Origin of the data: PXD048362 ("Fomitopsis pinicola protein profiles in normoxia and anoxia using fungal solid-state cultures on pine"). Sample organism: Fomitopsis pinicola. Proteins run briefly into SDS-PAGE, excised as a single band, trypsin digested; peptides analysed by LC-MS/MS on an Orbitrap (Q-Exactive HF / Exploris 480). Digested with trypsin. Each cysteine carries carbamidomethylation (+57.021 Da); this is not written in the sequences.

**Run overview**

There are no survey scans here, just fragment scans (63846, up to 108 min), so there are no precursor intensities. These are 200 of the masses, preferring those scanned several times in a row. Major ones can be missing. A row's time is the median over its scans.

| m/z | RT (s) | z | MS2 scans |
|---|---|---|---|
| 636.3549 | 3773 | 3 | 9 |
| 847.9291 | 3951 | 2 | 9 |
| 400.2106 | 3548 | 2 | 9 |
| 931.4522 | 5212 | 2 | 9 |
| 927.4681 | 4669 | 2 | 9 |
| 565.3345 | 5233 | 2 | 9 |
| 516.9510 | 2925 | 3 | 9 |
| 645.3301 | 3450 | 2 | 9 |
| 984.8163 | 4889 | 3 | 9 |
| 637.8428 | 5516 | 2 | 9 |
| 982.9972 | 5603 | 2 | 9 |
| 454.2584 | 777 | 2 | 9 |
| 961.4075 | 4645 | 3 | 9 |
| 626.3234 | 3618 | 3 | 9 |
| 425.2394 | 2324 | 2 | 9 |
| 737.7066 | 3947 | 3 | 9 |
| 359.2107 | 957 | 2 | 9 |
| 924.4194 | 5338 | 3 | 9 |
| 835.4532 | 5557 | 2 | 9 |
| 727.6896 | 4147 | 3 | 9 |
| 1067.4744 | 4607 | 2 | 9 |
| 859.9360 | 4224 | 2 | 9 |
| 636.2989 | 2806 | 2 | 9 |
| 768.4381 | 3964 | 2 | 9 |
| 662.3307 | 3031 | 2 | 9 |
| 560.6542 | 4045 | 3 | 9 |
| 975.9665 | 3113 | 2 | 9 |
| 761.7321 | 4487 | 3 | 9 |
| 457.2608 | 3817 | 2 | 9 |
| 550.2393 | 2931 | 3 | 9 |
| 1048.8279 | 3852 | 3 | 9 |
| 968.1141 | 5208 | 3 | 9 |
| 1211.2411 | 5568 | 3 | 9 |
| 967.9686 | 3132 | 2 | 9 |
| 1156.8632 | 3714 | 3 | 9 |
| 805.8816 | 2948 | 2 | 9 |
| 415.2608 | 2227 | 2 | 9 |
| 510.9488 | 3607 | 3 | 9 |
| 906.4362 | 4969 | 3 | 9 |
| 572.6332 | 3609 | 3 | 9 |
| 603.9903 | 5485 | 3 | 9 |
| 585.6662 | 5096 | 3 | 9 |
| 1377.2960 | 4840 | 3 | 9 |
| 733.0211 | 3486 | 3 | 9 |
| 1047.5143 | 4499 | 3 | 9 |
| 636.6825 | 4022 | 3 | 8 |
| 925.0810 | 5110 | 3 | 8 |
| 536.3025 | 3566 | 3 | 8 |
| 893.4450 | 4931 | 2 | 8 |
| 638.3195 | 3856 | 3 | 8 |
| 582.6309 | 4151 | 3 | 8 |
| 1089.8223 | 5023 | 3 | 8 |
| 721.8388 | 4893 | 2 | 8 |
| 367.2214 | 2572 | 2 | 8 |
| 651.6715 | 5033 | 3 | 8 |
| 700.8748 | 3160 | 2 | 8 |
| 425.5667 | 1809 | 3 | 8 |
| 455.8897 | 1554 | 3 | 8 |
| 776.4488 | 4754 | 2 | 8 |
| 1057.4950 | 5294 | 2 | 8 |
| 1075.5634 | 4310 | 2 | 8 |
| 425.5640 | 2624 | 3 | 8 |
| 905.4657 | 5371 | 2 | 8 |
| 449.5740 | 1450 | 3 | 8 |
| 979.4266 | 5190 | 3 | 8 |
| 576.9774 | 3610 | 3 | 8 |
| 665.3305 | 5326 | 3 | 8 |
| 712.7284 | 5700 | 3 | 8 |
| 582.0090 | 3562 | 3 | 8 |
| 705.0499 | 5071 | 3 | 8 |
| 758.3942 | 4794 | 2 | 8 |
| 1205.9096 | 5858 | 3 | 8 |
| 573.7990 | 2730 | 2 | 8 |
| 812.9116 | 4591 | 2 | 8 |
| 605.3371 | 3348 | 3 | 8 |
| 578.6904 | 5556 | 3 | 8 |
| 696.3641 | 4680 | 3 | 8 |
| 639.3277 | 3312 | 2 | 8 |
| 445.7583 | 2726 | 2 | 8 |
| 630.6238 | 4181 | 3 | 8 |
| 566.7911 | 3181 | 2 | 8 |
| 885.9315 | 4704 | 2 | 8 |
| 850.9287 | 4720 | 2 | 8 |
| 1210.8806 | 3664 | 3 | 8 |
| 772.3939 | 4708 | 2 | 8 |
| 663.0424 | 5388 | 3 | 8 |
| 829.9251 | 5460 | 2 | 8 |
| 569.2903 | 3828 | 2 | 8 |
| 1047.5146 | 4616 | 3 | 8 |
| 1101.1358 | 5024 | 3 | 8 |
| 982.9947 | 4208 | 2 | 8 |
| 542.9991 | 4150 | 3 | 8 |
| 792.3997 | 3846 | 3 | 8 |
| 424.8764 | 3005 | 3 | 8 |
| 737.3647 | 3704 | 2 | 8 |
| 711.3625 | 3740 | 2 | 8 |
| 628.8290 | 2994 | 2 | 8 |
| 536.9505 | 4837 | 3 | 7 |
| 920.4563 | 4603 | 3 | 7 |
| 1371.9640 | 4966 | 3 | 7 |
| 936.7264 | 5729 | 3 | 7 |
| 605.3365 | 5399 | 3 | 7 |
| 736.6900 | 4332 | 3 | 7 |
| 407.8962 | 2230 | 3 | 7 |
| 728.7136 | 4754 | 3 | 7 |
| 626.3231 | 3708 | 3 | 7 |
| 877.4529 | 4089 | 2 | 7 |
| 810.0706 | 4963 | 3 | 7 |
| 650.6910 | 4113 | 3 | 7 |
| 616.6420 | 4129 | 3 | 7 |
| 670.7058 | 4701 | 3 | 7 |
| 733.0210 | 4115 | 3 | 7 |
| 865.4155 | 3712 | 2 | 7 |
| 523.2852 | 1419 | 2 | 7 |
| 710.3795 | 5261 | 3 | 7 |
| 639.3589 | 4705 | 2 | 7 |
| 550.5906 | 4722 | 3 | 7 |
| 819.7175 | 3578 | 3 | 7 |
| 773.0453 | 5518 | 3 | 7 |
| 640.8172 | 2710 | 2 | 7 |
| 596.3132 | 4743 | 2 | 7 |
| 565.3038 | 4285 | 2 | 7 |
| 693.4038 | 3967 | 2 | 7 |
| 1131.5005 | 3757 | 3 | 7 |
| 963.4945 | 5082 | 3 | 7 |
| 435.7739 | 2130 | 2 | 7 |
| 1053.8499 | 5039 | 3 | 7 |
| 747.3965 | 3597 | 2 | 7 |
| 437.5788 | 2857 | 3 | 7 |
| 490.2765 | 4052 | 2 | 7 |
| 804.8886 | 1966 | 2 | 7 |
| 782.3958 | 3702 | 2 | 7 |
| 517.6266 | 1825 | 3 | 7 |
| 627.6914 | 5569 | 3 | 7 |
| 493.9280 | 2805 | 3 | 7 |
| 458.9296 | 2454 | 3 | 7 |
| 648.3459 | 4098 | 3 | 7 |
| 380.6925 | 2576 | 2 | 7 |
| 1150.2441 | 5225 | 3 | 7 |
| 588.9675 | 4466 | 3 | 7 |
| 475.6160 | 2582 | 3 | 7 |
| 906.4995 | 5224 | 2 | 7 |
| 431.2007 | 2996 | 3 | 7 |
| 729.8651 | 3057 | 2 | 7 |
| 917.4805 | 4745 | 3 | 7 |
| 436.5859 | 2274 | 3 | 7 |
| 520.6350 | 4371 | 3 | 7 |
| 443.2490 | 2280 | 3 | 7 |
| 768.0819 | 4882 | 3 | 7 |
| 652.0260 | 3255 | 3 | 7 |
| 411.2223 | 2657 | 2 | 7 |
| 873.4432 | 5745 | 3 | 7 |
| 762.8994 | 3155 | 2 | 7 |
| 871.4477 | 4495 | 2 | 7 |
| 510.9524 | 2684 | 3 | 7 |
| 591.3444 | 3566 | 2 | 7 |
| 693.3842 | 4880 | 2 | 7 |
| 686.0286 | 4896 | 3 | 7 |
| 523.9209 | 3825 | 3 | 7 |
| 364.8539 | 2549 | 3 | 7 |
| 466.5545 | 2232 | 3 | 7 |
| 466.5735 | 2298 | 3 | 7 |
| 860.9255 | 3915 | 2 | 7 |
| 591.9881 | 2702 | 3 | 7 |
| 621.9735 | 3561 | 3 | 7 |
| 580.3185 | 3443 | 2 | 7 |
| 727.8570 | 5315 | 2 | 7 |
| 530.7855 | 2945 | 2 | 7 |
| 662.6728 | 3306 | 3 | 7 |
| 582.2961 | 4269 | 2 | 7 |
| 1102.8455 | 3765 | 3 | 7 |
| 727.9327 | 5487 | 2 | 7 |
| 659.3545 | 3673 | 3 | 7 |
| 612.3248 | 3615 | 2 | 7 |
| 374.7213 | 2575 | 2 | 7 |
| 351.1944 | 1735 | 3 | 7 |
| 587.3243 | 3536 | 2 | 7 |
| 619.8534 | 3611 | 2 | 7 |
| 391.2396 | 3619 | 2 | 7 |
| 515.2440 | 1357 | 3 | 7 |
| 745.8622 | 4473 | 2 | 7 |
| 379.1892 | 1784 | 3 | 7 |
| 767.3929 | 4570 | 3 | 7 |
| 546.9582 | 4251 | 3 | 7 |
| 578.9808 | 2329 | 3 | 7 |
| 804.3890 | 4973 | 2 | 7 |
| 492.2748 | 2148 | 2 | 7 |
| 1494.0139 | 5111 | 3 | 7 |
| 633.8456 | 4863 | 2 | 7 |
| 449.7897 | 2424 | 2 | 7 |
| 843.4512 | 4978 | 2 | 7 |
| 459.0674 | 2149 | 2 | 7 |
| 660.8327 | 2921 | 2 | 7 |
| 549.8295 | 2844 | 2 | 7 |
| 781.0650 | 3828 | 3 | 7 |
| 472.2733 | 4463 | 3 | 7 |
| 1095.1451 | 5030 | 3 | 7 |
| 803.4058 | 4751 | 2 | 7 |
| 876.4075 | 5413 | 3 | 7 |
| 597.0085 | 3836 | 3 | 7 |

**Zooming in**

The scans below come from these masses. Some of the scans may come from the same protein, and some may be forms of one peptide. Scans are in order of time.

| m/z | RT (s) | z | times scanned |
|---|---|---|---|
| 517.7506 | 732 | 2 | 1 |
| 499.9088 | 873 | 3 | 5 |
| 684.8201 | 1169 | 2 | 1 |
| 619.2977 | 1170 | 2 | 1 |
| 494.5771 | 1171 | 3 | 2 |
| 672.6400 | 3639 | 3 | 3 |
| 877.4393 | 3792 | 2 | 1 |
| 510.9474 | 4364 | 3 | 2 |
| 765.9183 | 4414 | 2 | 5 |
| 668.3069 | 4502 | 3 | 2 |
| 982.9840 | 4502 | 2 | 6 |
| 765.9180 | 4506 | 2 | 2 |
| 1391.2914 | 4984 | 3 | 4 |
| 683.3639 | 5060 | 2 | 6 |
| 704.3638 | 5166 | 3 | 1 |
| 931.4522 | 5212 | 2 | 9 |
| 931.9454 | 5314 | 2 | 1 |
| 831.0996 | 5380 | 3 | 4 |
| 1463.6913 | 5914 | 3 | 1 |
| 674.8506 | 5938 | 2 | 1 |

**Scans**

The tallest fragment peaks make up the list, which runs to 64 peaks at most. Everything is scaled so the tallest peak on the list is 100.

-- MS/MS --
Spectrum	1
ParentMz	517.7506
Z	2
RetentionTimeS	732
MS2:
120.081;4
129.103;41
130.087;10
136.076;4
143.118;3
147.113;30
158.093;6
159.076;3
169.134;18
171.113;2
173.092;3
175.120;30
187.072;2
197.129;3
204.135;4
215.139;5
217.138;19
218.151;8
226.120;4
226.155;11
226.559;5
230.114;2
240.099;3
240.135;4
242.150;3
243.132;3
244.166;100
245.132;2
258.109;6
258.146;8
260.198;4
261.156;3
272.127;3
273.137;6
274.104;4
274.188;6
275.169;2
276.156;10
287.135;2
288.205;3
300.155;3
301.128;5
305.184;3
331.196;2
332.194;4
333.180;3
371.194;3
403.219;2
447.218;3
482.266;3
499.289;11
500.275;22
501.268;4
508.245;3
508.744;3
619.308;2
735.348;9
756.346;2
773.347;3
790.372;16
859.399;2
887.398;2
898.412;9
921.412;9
Match: IMGNTADANK
Match confidence: very strong, 99%
Source protein: Glycoside hydrolase family 92 protein (FOMPIDRAFT_62080, S8F5G2, Fomitopsis schrenkii)
Identified fragments: 147.113 [y(1)], 261.156 [y(2)], 332.194 [y(3)], 447.218 [y(4)], 619.308 [y(6)], 790.372 [y(8)], 921.412 [y(9)], 245.132 [b(2)], 129.103 [y(1)-H2O], 130.087 [y(1)-NH3], 773.347 [y(8)-NH3], 217.138 [a(2)], 508.744 [parent-H2O++], 258.109 [ADA internal], 287.135 [NTA internal]

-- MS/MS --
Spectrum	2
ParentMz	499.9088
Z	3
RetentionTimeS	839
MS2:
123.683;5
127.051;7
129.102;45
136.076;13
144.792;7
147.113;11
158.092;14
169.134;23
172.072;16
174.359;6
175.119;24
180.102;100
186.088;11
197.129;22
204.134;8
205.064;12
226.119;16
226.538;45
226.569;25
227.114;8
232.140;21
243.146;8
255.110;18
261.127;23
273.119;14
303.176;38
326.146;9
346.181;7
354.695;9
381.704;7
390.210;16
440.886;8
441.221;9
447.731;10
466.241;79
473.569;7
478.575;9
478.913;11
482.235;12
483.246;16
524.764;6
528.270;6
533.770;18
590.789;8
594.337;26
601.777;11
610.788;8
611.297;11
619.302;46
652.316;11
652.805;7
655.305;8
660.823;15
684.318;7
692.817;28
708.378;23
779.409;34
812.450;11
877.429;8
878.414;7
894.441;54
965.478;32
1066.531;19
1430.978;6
Match: IM[+15.9949]GNTADANKYAGR
Match confidence: very strong, 99%
Source protein: Glycoside hydrolase family 92 protein (FOMPIDRAFT_62080, S8F5G2, Fomitopsis schrenkii)
Identified fragments: 175.119 [y(1)], 232.140 [y(2)], 303.176 [y(3)], 466.241 [y(4)], 594.337 [y(5)], 708.378 [y(6)], 354.695 [y(6)++], 779.409 [y(7)], 390.210 [y(7)++], 894.441 [y(8)], 447.731 [y(8)++], 965.478 [y(9)], 483.246 [y(9)++], 1066.531 [y(10)], 533.770 [y(10)++], 590.789 [y(11)++], 619.302 [y(12)++], 692.817 [y(13)++], 261.127 [b(2)], 158.092 [y(1)-NH3], 346.181 [y(6)-NH3++], 381.704 [y(7)-NH3++], 877.429 [y(8)-NH3], 524.764 [y(10)-H2O++], 610.788 [y(12)-NH3++], 660.823 [y(13)-CH4SO++], 197.129 [b(2)-CH4SO], 655.305 [b(7)-CH4SO], 478.575 [parent-CH4SO+++], 172.072 [GN internal], 186.088 [AN internal], 205.064 [M[+15.9949]G internal], 243.146 [NK internal], 255.110 [GNT-H2O internal], 273.119 [GNT internal], 136.076 [immonium Y], 478.913 [parent-CH4SO+++ isotope]

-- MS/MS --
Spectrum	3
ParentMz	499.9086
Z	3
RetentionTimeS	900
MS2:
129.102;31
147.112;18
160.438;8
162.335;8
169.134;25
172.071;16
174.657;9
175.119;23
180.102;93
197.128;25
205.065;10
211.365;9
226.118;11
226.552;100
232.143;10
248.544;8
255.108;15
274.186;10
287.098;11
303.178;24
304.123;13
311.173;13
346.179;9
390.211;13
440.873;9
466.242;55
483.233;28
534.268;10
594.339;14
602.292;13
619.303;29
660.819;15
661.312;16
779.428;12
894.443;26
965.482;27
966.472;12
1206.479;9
Same precursor as scan 2. The peaks in common include scan 2's y(2), y(3), y(4), y(5), y(7)++, y(8), y(9) and y(12)++.
Match: IM[+15.9949]GNTADANKYAGR
Match confidence: very strong, 99%
Source protein: Glycoside hydrolase family 92 protein (FOMPIDRAFT_62080, S8F5G2, Fomitopsis schrenkii)
Identified fragments: 175.119 [y(1)], 232.143 [y(2)], 303.178 [y(3)], 466.242 [y(4)], 594.339 [y(5)], 779.428 [y(7)], 390.211 [y(7)++], 894.443 [y(8)], 965.482 [y(9)], 619.303 [y(12)++], 346.179 [y(6)-NH3++], 197.128 [b(2)-CH4SO]

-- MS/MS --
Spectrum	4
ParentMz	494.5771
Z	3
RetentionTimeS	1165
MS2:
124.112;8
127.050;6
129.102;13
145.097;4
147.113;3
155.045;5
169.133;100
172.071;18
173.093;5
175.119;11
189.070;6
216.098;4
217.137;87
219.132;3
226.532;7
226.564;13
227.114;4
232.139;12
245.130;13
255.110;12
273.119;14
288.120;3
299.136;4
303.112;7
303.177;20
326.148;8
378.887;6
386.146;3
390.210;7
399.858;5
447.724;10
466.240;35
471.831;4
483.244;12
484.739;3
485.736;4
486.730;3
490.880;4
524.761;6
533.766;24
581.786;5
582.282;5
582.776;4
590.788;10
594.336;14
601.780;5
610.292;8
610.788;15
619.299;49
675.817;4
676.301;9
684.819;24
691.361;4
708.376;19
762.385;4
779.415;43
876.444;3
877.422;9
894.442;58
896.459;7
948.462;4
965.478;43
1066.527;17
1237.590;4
Compared with scan 3, this peptide measures about 15.99 Da lighter. The peaks in common include scan 3's y(3), y(4), y(5), y(7), y(7)++, y(8), y(9) and y(12)++.
Match: IMGNTADANKYAGR
Match confidence: very strong, 99%
Source protein: Glycoside hydrolase family 92 protein (FOMPIDRAFT_62080, S8F5G2, Fomitopsis schrenkii)
Identified fragments: 175.119 [y(1)], 232.139 [y(2)], 303.177 [y(3)], 466.240 [y(4)], 594.336 [y(5)], 708.376 [y(6)], 779.415 [y(7)], 390.210 [y(7)++], 894.442 [y(8)], 447.724 [y(8)++], 965.478 [y(9)], 483.244 [y(9)++], 1066.527 [y(10)], 533.766 [y(10)++], 590.788 [y(11)++], 1237.590 [y(12)], 619.299 [y(12)++], 684.819 [y(13)++], 245.130 [b(2)], 762.385 [y(7)-NH3], 877.422 [y(8)-NH3], 524.761 [y(10)-H2O++], 581.786 [y(11)-H2O++], 610.292 [y(12)-H2O++], 610.788 [y(12)-NH3++], 675.817 [y(13)-H2O++], 676.301 [y(13)-NH3++], 217.137 [a(2)], 145.097 [TA-CO internal], 172.071 [GN internal], 173.093 [TA internal], 189.070 [MG internal], 216.098 [NT internal], 255.110 [GNT-H2O internal], 273.119 [GNT internal], 288.120 [TAD internal], 303.112 [MGN internal], 582.282 [y(11)-H2O++ isotope]

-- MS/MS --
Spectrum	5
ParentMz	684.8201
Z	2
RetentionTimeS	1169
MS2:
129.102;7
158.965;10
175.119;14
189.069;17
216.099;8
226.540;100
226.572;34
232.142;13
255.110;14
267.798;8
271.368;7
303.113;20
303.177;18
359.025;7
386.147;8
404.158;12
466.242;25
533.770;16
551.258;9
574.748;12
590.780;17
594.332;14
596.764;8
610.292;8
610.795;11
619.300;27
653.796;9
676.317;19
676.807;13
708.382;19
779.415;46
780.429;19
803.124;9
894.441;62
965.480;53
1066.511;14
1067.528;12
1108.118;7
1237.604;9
Relative to scan 4, the neutral mass is about 113.08 Da lighter. Recurring here: that scan's y(7), y(8), y(9), y(10), y(10)++, y(11)++, y(12) and y(12)++.
Match: MGNTADANKYAGR
Match confidence: very strong, 99%
Source protein: Glycoside hydrolase family 92 protein (FOMPIDRAFT_62080, S8F5G2, Fomitopsis schrenkii)
Identified fragments: 175.119 [y(1)], 232.142 [y(2)], 303.177 [y(3)], 466.242 [y(4)], 594.332 [y(5)], 708.382 [y(6)], 779.415 [y(7)], 894.441 [y(8)], 965.480 [y(9)], 1066.511 [y(10)], 533.770 [y(10)++], 590.780 [y(11)++], 1237.604 [y(12)], 619.300 [y(12)++], 189.069 [b(2)], 303.113 [b(3)], 404.158 [b(4)], 610.292 [y(12)-H2O++], 610.795 [y(12)-NH3++], 386.147 [b(4)-H2O], 676.317 [parent-NH3++], 216.099 [NT internal]

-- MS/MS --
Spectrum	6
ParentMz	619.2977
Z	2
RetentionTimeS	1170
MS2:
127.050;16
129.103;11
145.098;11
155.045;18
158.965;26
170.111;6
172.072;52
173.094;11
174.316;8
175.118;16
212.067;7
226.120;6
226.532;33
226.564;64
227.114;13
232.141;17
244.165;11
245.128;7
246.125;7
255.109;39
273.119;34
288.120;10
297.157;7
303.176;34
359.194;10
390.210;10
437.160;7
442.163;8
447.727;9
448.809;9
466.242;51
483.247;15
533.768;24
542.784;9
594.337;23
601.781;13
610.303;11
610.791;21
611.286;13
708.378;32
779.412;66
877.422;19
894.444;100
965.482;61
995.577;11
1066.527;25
Relative to scan 5, the neutral mass is about 131.04 Da lighter. Recurring here: that scan's y(4), y(5), y(6), y(7), y(8), y(9), y(10) and y(10)++. Shifted by that mass: scan 5's b(3) to 172.072 (b(2) here), b(4) to 273.119 (b(3) here).
Match: GNTADANKYAGR
Match confidence: very strong, 99%
Source protein: Glycoside hydrolase family 92 protein (FOMPIDRAFT_62080, S8F5G2, Fomitopsis schrenkii)
Identified fragments: 175.118 [y(1)], 232.141 [y(2)], 303.176 [y(3)], 466.242 [y(4)], 594.337 [y(5)], 708.378 [y(6)], 779.412 [y(7)], 390.210 [y(7)++], 894.444 [y(8)], 447.727 [y(8)++], 965.482 [y(9)], 483.247 [y(9)++], 1066.527 [y(10)], 533.768 [y(10)++], 172.072 [b(2)], 273.119 [b(3)], 877.422 [y(8)-NH3], 155.045 [b(2)-NH3], 255.109 [b(3)-H2O], 442.163 [b(5)-NH3], 245.128 [a(3)], 610.303 [parent-H2O++], 610.791 [parent-NH3++], 145.098 [TA-CO internal], 173.094 [TA internal], 288.120 [TAD internal]

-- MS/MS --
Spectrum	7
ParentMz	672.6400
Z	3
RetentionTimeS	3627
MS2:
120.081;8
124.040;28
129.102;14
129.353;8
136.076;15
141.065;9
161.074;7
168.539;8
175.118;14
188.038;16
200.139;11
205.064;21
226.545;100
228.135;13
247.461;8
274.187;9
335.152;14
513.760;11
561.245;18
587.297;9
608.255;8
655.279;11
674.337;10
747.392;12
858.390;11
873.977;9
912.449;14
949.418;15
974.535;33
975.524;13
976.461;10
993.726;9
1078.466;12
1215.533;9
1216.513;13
Match: GM[+15.9949]INIQQHEGW[+31.9898]LPECR
Match confidence: strong, 85%
Close rivals: anything else (very weak, 15%)
Source protein: Glycoside hydrolase family 92 protein (FOMPIDRAFT_62080, S8F5G2, Fomitopsis schrenkii)
Identified fragments: 175.118 [y(1)], 335.152 [y(2)], 561.245 [y(4)], 674.337 [y(5)], 949.418 [y(7)], 1078.466 [y(8)], 1215.533 [y(9)], 608.255 [y(9)++], 205.064 [b(2)], 141.065 [b(2)-CH4SO]

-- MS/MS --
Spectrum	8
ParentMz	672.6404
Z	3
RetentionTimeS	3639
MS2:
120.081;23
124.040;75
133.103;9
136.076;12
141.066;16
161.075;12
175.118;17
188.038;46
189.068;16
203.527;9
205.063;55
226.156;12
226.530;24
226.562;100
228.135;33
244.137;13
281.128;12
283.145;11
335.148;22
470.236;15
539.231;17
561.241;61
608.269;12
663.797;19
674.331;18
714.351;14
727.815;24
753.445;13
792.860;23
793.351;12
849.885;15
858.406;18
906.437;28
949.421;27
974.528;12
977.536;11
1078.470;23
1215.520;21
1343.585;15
Same precursor as scan 7 and at about the same time. The peaks in common include that scan's y(1), y(2), y(4), y(5), y(7), y(8), y(9) and y(9)++.
Match: GM[+15.9949]INIQQHEGW[+31.9898]LPECR
Match confidence: strong, 90%
Source protein: Glycoside hydrolase family 92 protein (FOMPIDRAFT_62080, S8F5G2, Fomitopsis schrenkii)
Identified fragments: 175.118 [y(1)], 335.148 [y(2)], 561.241 [y(4)], 281.128 [y(4)++], 674.331 [y(5)], 949.421 [y(7)], 1078.470 [y(8)], 1215.520 [y(9)], 608.269 [y(9)++], 1343.585 [y(10)], 792.860 [y(12)++], 849.885 [y(13)++], 906.437 [y(14)++], 205.063 [b(2)], 727.815 [y(11)-NH3++], 141.066 [b(2)-CH4SO], 228.135 [IN internal]

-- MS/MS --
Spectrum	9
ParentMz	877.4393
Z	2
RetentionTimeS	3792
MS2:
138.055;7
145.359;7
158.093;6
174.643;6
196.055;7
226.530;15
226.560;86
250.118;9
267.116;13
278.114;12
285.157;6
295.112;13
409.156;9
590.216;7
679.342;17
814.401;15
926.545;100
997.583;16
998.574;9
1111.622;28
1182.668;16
Match: MYNYANAPGLTAIQAR
Match confidence: strong, 90%
Source protein: Glycoside hydrolase family 92 protein (FOMPIDRAFT_62080, S8F5G2, Fomitopsis schrenkii)
Identified fragments: 926.545 [y(9)], 997.583 [y(10)], 1111.622 [y(11)], 1182.668 [y(12)], 295.112 [b(2)], 409.156 [b(3)], 158.093 [y(1)-NH3], 267.116 [a(2)], 250.118 [YN-CO internal], 278.114 [YN internal]

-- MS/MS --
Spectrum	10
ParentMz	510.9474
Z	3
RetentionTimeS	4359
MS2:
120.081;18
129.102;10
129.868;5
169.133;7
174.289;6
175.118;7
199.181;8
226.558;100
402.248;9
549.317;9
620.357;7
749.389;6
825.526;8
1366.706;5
Match: LIELQGGAEAFINR
Match confidence: strong, 90%
Source protein: Glycoside hydrolase family 92 protein (FOMPIDRAFT_62080, S8F5G2, Fomitopsis schrenkii)
Identified fragments: 175.118 [y(1)], 402.248 [y(3)], 549.317 [y(4)], 620.357 [y(5)], 749.389 [y(6)], 199.181 [a(2)], 120.081 [immonium F]

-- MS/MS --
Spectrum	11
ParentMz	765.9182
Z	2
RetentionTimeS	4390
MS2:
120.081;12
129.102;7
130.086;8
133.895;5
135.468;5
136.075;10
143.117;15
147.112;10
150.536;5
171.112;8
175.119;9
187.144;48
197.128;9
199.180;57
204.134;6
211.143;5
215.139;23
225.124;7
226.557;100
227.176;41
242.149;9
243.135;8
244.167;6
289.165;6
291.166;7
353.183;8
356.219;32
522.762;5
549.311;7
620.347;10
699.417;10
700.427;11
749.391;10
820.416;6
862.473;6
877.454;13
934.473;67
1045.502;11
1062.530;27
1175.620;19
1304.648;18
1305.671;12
Same neutral mass as scan 10, in a different charge state. Recurring here: scan 10's y(1), y(4), y(5) and y(6).
Match: LIELQGGAEAFINR
Match confidence: very strong, 99%
Source protein: Glycoside hydrolase family 92 protein (FOMPIDRAFT_62080, S8F5G2, Fomitopsis schrenkii)
Identified fragments: 175.119 [y(1)], 289.165 [y(2)], 549.311 [y(4)], 620.347 [y(5)], 749.391 [y(6)], 820.416 [y(7)], 877.454 [y(8)], 934.473 [y(9)], 1062.530 [y(10)], 1175.620 [y(11)], 1304.648 [y(12)], 227.176 [b(2)], 356.219 [b(3)], 1045.502 [y(10)-NH3], 522.762 [y(10)-H2O++], 199.180 [a(2)], 215.139 [IE-CO internal], 225.124 [IE-H2O internal], 242.149 [LQ internal], 243.135 [IE internal], 120.081 [immonium F]

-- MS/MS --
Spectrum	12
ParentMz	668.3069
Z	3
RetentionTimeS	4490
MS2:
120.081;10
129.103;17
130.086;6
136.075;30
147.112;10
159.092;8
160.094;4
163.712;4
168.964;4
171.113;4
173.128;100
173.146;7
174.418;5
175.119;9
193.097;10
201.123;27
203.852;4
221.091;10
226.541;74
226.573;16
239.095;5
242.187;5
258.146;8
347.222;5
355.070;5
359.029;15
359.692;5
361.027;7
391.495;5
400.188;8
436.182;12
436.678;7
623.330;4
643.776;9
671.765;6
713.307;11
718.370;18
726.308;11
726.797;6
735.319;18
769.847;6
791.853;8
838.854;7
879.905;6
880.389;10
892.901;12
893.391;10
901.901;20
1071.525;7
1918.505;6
Match: SLGYIPSDVWEPTGTNTK with a calcium ion in place of two protons (+37.947 Da) (unlocalised)
Match confidence: weak, 40%
Close rivals: anything else (weak, 60%)
Source protein: Glycoside hydrolase family 92 protein (FOMPIDRAFT_62080, S8F5G2, Fomitopsis schrenkii), if the peptide is right
Identified fragments: 147.112 [y(1)], 359.692 [y(7)++], 735.319 [y(13)++], 791.853 [y(14)++], 901.901 [y(16)++], 201.123 [b(2)], 258.146 [b(3)], 718.370 [b(7)], 129.103 [y(1)-H2O], 130.086 [y(1)-NH3], 726.308 [y(13)-H2O++], 726.797 [y(13)-NH3++], 892.901 [y(16)-H2O++], 893.391 [y(16)-NH3++], 173.128 [a(2)], 171.113 [LG internal], 193.097 [GY-CO internal], 221.091 [GY internal], 136.075 [immonium Y], 159.092 [immonium W]

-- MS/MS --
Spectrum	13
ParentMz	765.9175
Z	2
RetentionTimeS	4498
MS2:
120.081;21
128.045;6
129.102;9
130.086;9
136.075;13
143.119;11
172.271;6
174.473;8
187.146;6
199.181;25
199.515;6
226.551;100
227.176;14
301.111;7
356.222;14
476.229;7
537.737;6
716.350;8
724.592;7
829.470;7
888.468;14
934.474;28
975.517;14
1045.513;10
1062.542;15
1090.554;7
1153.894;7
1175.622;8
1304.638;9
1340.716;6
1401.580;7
The same precursor as scan 11, but 2 min later. Shared peaks include scan 11's b(2), b(3), y(9), y(10), y(11) and y(12).
Match: LIELQGGAEAFINR
Match confidence: strong, 90%
Source protein: Glycoside hydrolase family 92 protein (FOMPIDRAFT_62080, S8F5G2, Fomitopsis schrenkii)
Identified fragments: 934.474 [y(9)], 1062.542 [y(10)], 1175.622 [y(11)], 1304.638 [y(12)], 227.176 [b(2)], 356.222 [b(3)], 1045.513 [y(10)-NH3], 199.181 [a(2)], 120.081 [immonium F]

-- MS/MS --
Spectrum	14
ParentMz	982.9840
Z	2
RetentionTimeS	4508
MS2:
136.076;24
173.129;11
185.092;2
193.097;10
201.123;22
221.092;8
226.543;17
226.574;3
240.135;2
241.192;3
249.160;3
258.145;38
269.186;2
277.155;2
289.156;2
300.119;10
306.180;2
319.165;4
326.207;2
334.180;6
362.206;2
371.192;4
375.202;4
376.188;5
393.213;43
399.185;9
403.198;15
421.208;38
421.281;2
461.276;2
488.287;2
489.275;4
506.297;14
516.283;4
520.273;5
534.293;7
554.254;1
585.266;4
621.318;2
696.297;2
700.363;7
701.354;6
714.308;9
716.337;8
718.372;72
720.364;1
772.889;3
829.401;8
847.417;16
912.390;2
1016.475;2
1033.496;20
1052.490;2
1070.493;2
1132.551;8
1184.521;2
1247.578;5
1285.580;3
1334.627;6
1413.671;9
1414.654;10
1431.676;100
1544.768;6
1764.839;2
Match: SLGYIPSDVWEPTGTNTK
Match confidence: very strong, 99%
Source protein: Glycoside hydrolase family 92 protein (FOMPIDRAFT_62080, S8F5G2, Fomitopsis schrenkii)
Identified fragments: 362.206 [y(3)], 520.273 [y(5)], 621.318 [y(6)], 847.417 [y(8)], 1033.496 [y(9)], 1132.551 [y(10)], 1334.627 [y(12)], 1431.676 [y(13)], 716.337 [y(13)++], 1544.768 [y(14)], 772.889 [y(14)++], 1764.839 [y(16)], 201.123 [b(2)], 258.145 [b(3)], 421.208 [b(4)], 534.293 [b(5)], 718.372 [b(7)], 1247.578 [b(11)], 701.354 [y(7)-NH3], 829.401 [y(8)-H2O], 1016.475 [y(9)-NH3], 1413.671 [y(13)-H2O], 1414.654 [y(13)-NH3], 240.135 [b(3)-H2O], 403.198 [b(4)-H2O], 516.283 [b(5)-H2O], 700.363 [b(7)-H2O], 173.129 [a(2)], 393.213 [a(4)], 506.297 [a(5)], 185.092 [PS internal], 193.097 [GY-CO internal], 221.092 [GY internal], 249.160 [YI-CO internal], 277.155 [YI internal], 300.119 [PSD internal], 399.185 [PSDV internal], 585.266 [PSDVW internal], 714.308 [PSDVWE internal], 136.076 [immonium Y]

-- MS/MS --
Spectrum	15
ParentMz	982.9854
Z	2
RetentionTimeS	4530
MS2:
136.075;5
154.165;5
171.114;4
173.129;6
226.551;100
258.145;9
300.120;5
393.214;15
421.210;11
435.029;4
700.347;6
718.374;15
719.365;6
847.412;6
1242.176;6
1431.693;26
The same precursor as scan 14 and at about the same time. Shared peaks include that scan's b(3), b(4), b(7), y(8) and y(13).
Match: SLGYIPSDVWEPTGTNTK
Match confidence: strong, 90%
Source protein: Glycoside hydrolase family 92 protein (FOMPIDRAFT_62080, S8F5G2, Fomitopsis schrenkii)
Identified fragments: 847.412 [y(8)], 1431.693 [y(13)], 258.145 [b(3)], 421.210 [b(4)], 718.374 [b(7)], 173.129 [a(2)], 393.214 [a(4)], 300.120 [PSD internal], 136.075 [immonium Y]

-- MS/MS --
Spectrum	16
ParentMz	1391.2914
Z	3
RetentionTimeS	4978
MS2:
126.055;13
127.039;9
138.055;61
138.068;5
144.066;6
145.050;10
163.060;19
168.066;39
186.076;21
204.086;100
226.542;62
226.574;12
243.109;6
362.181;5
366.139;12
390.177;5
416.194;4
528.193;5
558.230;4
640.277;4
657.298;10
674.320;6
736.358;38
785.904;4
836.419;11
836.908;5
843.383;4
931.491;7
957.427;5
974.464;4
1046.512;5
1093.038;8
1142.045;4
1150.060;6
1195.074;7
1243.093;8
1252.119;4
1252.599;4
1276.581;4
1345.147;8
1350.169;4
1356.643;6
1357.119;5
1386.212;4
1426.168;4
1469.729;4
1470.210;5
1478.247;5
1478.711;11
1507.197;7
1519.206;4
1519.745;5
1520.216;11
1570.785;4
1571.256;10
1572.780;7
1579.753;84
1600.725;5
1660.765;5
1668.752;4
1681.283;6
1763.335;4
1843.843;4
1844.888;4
Match: AGNFANVWNPN[+1216.4229]VTVPGRDDIVGMMQPR
Match confidence: strong, 90%
Source protein: Glycoside hydrolase family 92 protein (FOMPIDRAFT_62080, S8F5G2, Fomitopsis schrenkii)
Identified fragments: 931.491 [y(8)], 1046.512 [y(9)], 736.358 [y(13)++], 1570.785 [y(14)], 785.904 [y(14)++], 836.419 [y(15)++], 243.109 [b(3)], 390.177 [b(4)], 674.320 [b(7)], 1356.643 [y(12)-H2O], 558.230 [b(6)-NH3], 657.298 [b(7)-NH3], 843.383 [b(8)-NH3], 957.427 [b(9)-NH3], 362.181 [a(4)], 138.055 [HexNAc fragment], 144.066 [HexNAc fragment], 168.066 [HexNAc-2H2O], 186.076 [HexNAc-H2O], 204.086 [HexNAc], 366.139 [HexHexNAc], 528.193 [Hex2HexNAc], 1579.753 [Y1++], 1681.283 [Y2++]

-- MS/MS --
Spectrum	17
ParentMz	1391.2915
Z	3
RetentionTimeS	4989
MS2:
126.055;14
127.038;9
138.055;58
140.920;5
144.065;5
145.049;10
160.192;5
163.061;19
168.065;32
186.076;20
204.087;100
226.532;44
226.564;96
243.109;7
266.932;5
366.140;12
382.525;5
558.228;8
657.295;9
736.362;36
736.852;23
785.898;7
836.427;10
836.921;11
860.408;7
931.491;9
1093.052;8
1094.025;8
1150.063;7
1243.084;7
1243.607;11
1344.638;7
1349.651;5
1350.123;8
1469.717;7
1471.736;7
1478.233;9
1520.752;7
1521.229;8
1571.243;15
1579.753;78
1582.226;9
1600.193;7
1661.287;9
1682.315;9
Match: AGNFANVWNPN[+1216.4229]VTVPGRDDIVGMMQPR
Match confidence: strong, 90%
Source protein: Glycoside hydrolase family 92 protein (FOMPIDRAFT_62080, S8F5G2, Fomitopsis schrenkii)
Identified fragments: 931.491 [y(8)], 1471.736 [y(13)], 736.362 [y(13)++], 785.898 [y(14)++], 836.427 [y(15)++], 243.109 [b(3)], 860.408 [b(8)], 558.228 [b(6)-NH3], 657.295 [b(7)-NH3], 138.055 [HexNAc fragment], 144.065 [HexNAc fragment], 168.065 [HexNAc-2H2O], 186.076 [HexNAc-H2O], 204.087 [HexNAc], 366.140 [HexHexNAc], 1478.233 [Y0++], 1579.753 [Y1++], 836.921 [y(15)++ isotope]

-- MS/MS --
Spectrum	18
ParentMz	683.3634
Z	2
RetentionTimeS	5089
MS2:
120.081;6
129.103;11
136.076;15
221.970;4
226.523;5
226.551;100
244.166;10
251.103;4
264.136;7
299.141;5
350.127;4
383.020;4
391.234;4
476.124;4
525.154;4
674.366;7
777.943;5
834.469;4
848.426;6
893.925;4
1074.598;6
Match: QYLLSSPWFPK
Match confidence: very strong, 99%
Source protein: Glycoside hydrolase family 92 protein (FOMPIDRAFT_62080, S8F5G2, Fomitopsis schrenkii)
Identified fragments: 244.166 [y(2)], 391.234 [y(3)], 674.366 [y(5)], 848.426 [y(7)], 1074.598 [y(9)], 129.103 [y(1)-H2O], 264.136 [a(2)], 120.081 [immonium F], 136.076 [immonium Y]

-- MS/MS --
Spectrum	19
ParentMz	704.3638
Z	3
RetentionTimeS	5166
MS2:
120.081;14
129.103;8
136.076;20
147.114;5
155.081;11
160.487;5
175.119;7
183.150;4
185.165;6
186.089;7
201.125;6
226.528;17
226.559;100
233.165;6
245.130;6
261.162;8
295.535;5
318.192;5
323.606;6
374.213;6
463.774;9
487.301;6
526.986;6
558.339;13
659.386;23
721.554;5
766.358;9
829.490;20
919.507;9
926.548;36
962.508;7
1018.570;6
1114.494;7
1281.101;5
Match: IPFMYNYANAPGLTAIQAR
Match confidence: very strong, 99%
Source protein: Glycoside hydrolase family 92 protein (FOMPIDRAFT_62080, S8F5G2, Fomitopsis schrenkii)
Identified fragments: 175.119 [y(1)], 374.213 [y(3)], 487.301 [y(4)], 558.339 [y(5)], 659.386 [y(6)], 829.490 [y(8)], 926.548 [y(9)], 463.774 [y(9)++], 766.358 [b(6)], 1114.494 [b(9)], 183.150 [a(2)], 155.081 [PG internal], 186.089 [AN internal], 245.130 [PF internal], 120.081 [immonium F], 136.076 [immonium Y]

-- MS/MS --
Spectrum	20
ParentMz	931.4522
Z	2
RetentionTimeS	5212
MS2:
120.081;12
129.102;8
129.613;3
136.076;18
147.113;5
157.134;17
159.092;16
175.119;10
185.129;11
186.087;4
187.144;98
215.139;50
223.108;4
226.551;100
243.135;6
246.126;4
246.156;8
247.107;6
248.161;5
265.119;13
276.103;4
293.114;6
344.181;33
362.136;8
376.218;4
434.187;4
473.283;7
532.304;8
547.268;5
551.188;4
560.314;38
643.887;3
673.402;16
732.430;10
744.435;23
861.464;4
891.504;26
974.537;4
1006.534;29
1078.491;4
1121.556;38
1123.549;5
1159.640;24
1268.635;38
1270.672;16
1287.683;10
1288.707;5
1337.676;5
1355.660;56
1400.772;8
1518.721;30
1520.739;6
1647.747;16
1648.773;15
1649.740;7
Match: TIEYSFDDFAISQVAR
Match confidence: very strong, 99%
Source protein: Glycoside hydrolase family 92 protein (FOMPIDRAFT_62080, S8F5G2, Fomitopsis schrenkii)
Identified fragments: 175.119 [y(1)], 246.156 [y(2)], 473.283 [y(4)], 560.314 [y(5)], 673.402 [y(6)], 744.435 [y(7)], 891.504 [y(8)], 1006.534 [y(9)], 1121.556 [y(10)], 1268.635 [y(11)], 1355.660 [y(12)], 1518.721 [y(13)], 215.139 [b(2)], 344.181 [b(3)], 187.144 [a(2)], 157.134 [AI-CO internal], 185.129 [AI internal], 243.135 [IE internal], 265.119 [EY-CO internal], 293.114 [EY internal], 120.081 [immonium F], 136.076 [immonium Y]
Looks chimeric with: MGSWLQGQLESLGVQTK/2 at m/z 931.48, with 147.113 [y(1)], 248.161 [y(2)], 276.103 [b(3)], 376.218 [y(3)], 861.464 [y(8)], 1287.683 [y(12)], 1400.772 [y(13)]

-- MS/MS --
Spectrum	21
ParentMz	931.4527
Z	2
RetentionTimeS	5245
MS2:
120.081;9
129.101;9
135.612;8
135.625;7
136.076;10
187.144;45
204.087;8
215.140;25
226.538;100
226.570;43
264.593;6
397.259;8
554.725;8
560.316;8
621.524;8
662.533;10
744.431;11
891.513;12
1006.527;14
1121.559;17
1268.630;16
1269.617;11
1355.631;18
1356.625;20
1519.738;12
Same precursor as scan 20. Shared peaks include scan 20's b(2), y(5), y(7), y(8), y(9), y(10) and y(11).
Match: TIEYSFDDFAISQVAR
Match confidence: strong, 90%
Source protein: Glycoside hydrolase family 92 protein (FOMPIDRAFT_62080, S8F5G2, Fomitopsis schrenkii)
Identified fragments: 560.316 [y(5)], 744.431 [y(7)], 891.513 [y(8)], 1006.527 [y(9)], 1121.559 [y(10)], 1268.630 [y(11)], 215.140 [b(2)], 187.144 [a(2)], 120.081 [immonium F], 136.076 [immonium Y]

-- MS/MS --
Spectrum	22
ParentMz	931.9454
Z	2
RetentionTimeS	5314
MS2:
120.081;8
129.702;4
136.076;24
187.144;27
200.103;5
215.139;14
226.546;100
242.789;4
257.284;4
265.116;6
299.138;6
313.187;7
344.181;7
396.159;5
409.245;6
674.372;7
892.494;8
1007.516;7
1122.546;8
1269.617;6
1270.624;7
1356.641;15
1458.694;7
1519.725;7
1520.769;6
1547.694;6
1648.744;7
Relative to scan 21, this peptide measures about 0.99 Da heavier. Shared peaks include scan 21's b(2). Shifted by that mass: that scan's y(8) to 892.494, y(9) to 1007.516, y(10) to 1122.546, y(11) to 1269.617.
Match: TIEYSFDDFAISQ[+0.9840]VAR
Match confidence: strong, 90%
Source protein: Glycoside hydrolase family 92 protein (FOMPIDRAFT_62080, S8F5G2, Fomitopsis schrenkii)
Identified fragments: 674.372 [y(6)], 892.494 [y(8)], 1007.516 [y(9)], 1122.546 [y(10)], 1269.617 [y(11)], 1356.641 [y(12)], 1519.725 [y(13)], 1648.744 [y(14)], 215.139 [b(2)], 344.181 [b(3)], 187.144 [a(2)], 120.081 [immonium F], 136.076 [immonium Y], 1270.624 [y(11) isotope]

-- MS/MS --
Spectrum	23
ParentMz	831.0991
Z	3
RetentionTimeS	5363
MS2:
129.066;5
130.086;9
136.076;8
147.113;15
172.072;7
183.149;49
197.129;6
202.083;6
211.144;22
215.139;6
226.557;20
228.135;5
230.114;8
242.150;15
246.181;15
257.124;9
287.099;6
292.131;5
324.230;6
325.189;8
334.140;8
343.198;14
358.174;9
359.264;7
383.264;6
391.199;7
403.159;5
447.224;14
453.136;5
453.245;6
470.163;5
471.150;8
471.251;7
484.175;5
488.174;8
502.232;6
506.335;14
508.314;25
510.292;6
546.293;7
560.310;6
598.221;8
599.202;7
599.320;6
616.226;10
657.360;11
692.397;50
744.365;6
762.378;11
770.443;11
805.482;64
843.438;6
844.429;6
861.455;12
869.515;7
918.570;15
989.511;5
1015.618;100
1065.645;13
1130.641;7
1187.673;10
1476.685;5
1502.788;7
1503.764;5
Match: GALTQQYVQGGSNGDPILGEFLVK
Match confidence: very strong, 99%
Source protein: Glycoside hydrolase family 92 protein (FOMPIDRAFT_62080, S8F5G2, Fomitopsis schrenkii)
Identified fragments: 147.113 [y(1)], 246.181 [y(2)], 359.264 [y(3)], 506.335 [y(4)], 692.397 [y(6)], 805.482 [y(7)], 918.570 [y(8)], 1015.618 [y(9)], 508.314 [y(9)++], 1130.641 [y(10)], 1187.673 [y(11)], 1502.788 [y(15)], 129.066 [b(2)], 242.150 [b(3)], 343.198 [b(4)], 471.251 [b(5)], 599.320 [b(6)], 762.378 [b(7)], 861.455 [b(8)], 989.511 [b(9)], 1476.685 [b(15)], 130.086 [y(1)-NH3], 325.189 [b(4)-H2O], 453.245 [b(5)-H2O], 744.365 [b(7)-H2O], 843.438 [b(8)-H2O], 844.429 [b(8)-NH3], 172.072 [NG internal], 183.149 [PI-CO internal], 197.129 [LT-H2O internal], 202.083 [SN internal], 211.144 [PI internal], 215.139 [LT internal], 228.135 [VQ internal], 230.114 [TQ internal], 257.124 [QQ internal], 287.099 [NGD internal], 292.131 [QY internal], 324.230 [PIL internal], 334.140 [GEF internal], 358.174 [TQQ internal], 391.199 [QYV internal], 447.224 [LGEF internal], 510.292 [PILGE internal], 657.360 [PILGEF internal], 136.076 [immonium Y]

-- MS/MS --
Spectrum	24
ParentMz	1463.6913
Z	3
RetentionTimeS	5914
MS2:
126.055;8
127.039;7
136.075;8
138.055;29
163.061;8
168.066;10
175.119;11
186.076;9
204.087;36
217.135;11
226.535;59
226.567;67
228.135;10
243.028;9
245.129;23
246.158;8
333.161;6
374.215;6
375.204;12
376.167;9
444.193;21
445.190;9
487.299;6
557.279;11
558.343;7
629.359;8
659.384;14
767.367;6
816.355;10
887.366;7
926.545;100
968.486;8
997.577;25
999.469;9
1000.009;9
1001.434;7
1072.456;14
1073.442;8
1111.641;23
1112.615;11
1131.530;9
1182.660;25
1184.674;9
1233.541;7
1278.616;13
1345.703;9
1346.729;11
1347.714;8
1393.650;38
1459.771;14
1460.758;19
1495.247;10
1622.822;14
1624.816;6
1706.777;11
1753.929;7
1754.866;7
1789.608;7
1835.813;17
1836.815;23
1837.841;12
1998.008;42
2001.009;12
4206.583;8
Relative to scan 19, the neutral mass is about 2277.98 Da heavier. Recurring here: scan 19's y(1), y(3), y(4), y(5), y(6) and y(9).
Match: LNFVIDEHYFDPTDEPSMQIPFMYNYANAPGLTAIQAR
Match confidence: very strong, 99%
Source protein: Glycoside hydrolase family 92 protein (FOMPIDRAFT_62080, S8F5G2, Fomitopsis schrenkii)
Identified fragments: 175.119 [y(1)], 246.158 [y(2)], 374.215 [y(3)], 487.299 [y(4)], 558.343 [y(5)], 659.384 [y(6)], 926.545 [y(9)], 997.577 [y(10)], 1182.660 [y(12)], 1459.771 [y(14)], 1622.822 [y(15)], 1998.008 [y(18)], 228.135 [b(2)], 375.204 [b(3)], 968.486 [b(8)], 1278.616 [b(10)], 1393.650 [b(11)], 1706.777 [b(14)], 1835.813 [b(15)], 557.279 [b(9)-H2O++], 217.135 [PF-CO internal], 245.129 [PF internal], 376.167 [PFM internal], 444.193 [PSMQ internal], 136.075 [immonium Y], 1836.815 [b(15) isotope]

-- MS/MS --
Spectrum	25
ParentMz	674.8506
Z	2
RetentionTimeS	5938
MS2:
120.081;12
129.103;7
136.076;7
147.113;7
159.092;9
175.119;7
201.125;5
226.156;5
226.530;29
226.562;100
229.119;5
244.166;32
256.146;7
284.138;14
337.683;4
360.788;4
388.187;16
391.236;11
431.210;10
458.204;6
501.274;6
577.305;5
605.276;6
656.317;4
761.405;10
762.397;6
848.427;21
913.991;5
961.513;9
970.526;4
Against scan 18, the neutral mass is about 17.03 Da lighter. Recurring here: that scan's y(2), y(3) and y(7).
Match: [-17.0265]-QYLLSSPWFPK
Match confidence: very strong, 99%
Source protein: Glycoside hydrolase family 92 protein (FOMPIDRAFT_62080, S8F5G2, Fomitopsis schrenkii)
Identified fragments: 147.113 [y(1)], 244.166 [y(2)], 391.236 [y(3)], 577.305 [y(4)], 337.683 [y(5)++], 761.405 [y(6)], 848.427 [y(7)], 961.513 [y(8)], 388.187 [b(3)], 501.274 [b(4)], 129.103 [y(1)-H2O], 226.156 [y(2)-H2O], 201.125 [LS internal], 256.146 [PW-CO internal], 284.138 [PW internal], 431.210 [PWF internal], 458.204 [SSPW internal], 120.081 [immonium F], 136.076 [immonium Y], 159.092 [immonium W]

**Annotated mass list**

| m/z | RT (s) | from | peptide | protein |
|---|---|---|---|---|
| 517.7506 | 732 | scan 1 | IMGNTADANK | Glycoside hydrolase family 92 protein (S8F5G2) |
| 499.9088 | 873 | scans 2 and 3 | IM[+15.9949]GNTADANKYAGR | Glycoside hydrolase family 92 protein (S8F5G2) |
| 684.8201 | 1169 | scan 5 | MGNTADANKYAGR | Glycoside hydrolase family 92 protein (S8F5G2) |
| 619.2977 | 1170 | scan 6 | GNTADANKYAGR | Glycoside hydrolase family 92 protein (S8F5G2) |
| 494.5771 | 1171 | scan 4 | IMGNTADANKYAGR | Glycoside hydrolase family 92 protein (S8F5G2) |
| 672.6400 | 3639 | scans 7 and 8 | GM[+15.9949]INIQQHEGW[+31.9898]LPECR | Glycoside hydrolase family 92 protein (S8F5G2) |
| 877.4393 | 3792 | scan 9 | MYNYANAPGLTAIQAR | Glycoside hydrolase family 92 protein (S8F5G2) |
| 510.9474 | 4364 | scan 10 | LIELQGGAEAFINR | Glycoside hydrolase family 92 protein (S8F5G2) |
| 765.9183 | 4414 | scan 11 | LIELQGGAEAFINR | Glycoside hydrolase family 92 protein (S8F5G2) |
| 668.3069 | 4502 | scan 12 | SLGYIPSDVWEPTGTNTK, carrying a calcium ion in place of two protons (+37.947 Da) at an undetermined site (only a guess) | Glycoside hydrolase family 92 protein (S8F5G2), if the peptide is right |
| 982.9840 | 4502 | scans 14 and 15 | SLGYIPSDVWEPTGTNTK | Glycoside hydrolase family 92 protein (S8F5G2) |
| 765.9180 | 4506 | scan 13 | LIELQGGAEAFINR | Glycoside hydrolase family 92 protein (S8F5G2) |
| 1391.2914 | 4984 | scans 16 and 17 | AGNFANVWNPN[+1216.4229]VTVPGRDDIVGMMQPR | Glycoside hydrolase family 92 protein (S8F5G2) |
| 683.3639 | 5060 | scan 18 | QYLLSSPWFPK | Glycoside hydrolase family 92 protein (S8F5G2) |
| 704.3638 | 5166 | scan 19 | IPFMYNYANAPGLTAIQAR | Glycoside hydrolase family 92 protein (S8F5G2) |
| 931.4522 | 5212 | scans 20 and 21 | TIEYSFDDFAISQVAR | Glycoside hydrolase family 92 protein (S8F5G2) |
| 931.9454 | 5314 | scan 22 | TIEYSFDDFAISQ[+0.9840]VAR | Glycoside hydrolase family 92 protein (S8F5G2) |
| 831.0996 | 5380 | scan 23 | GALTQQYVQGGSNGDPILGEFLVK | Glycoside hydrolase family 92 protein (S8F5G2) |
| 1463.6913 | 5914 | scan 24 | LNFVIDEHYFDPTDEPSMQIPFMYNYANAPGLTAIQAR | Glycoside hydrolase family 92 protein (S8F5G2) |
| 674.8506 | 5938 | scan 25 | [-17.0265]-QYLLSSPWFPK | Glycoside hydrolase family 92 protein (S8F5G2) |

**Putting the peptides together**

- Scans 1, 2, 3, 4, 5, 6, 7, 8, 9, 10, 11, 13, 14, 15, 16, 17, 18, 19, 20, 21, 22, 23, 24 and 25: 14 peptides of Glycoside hydrolase family 92 protein (FOMPIDRAFT_62080, S8F5G2, Fomitopsis schrenkii). These scans cover residues 388-427, 469-486, 491-547, 604-655 and 699-709 of its 797 residues. Scan 12 may belong here too.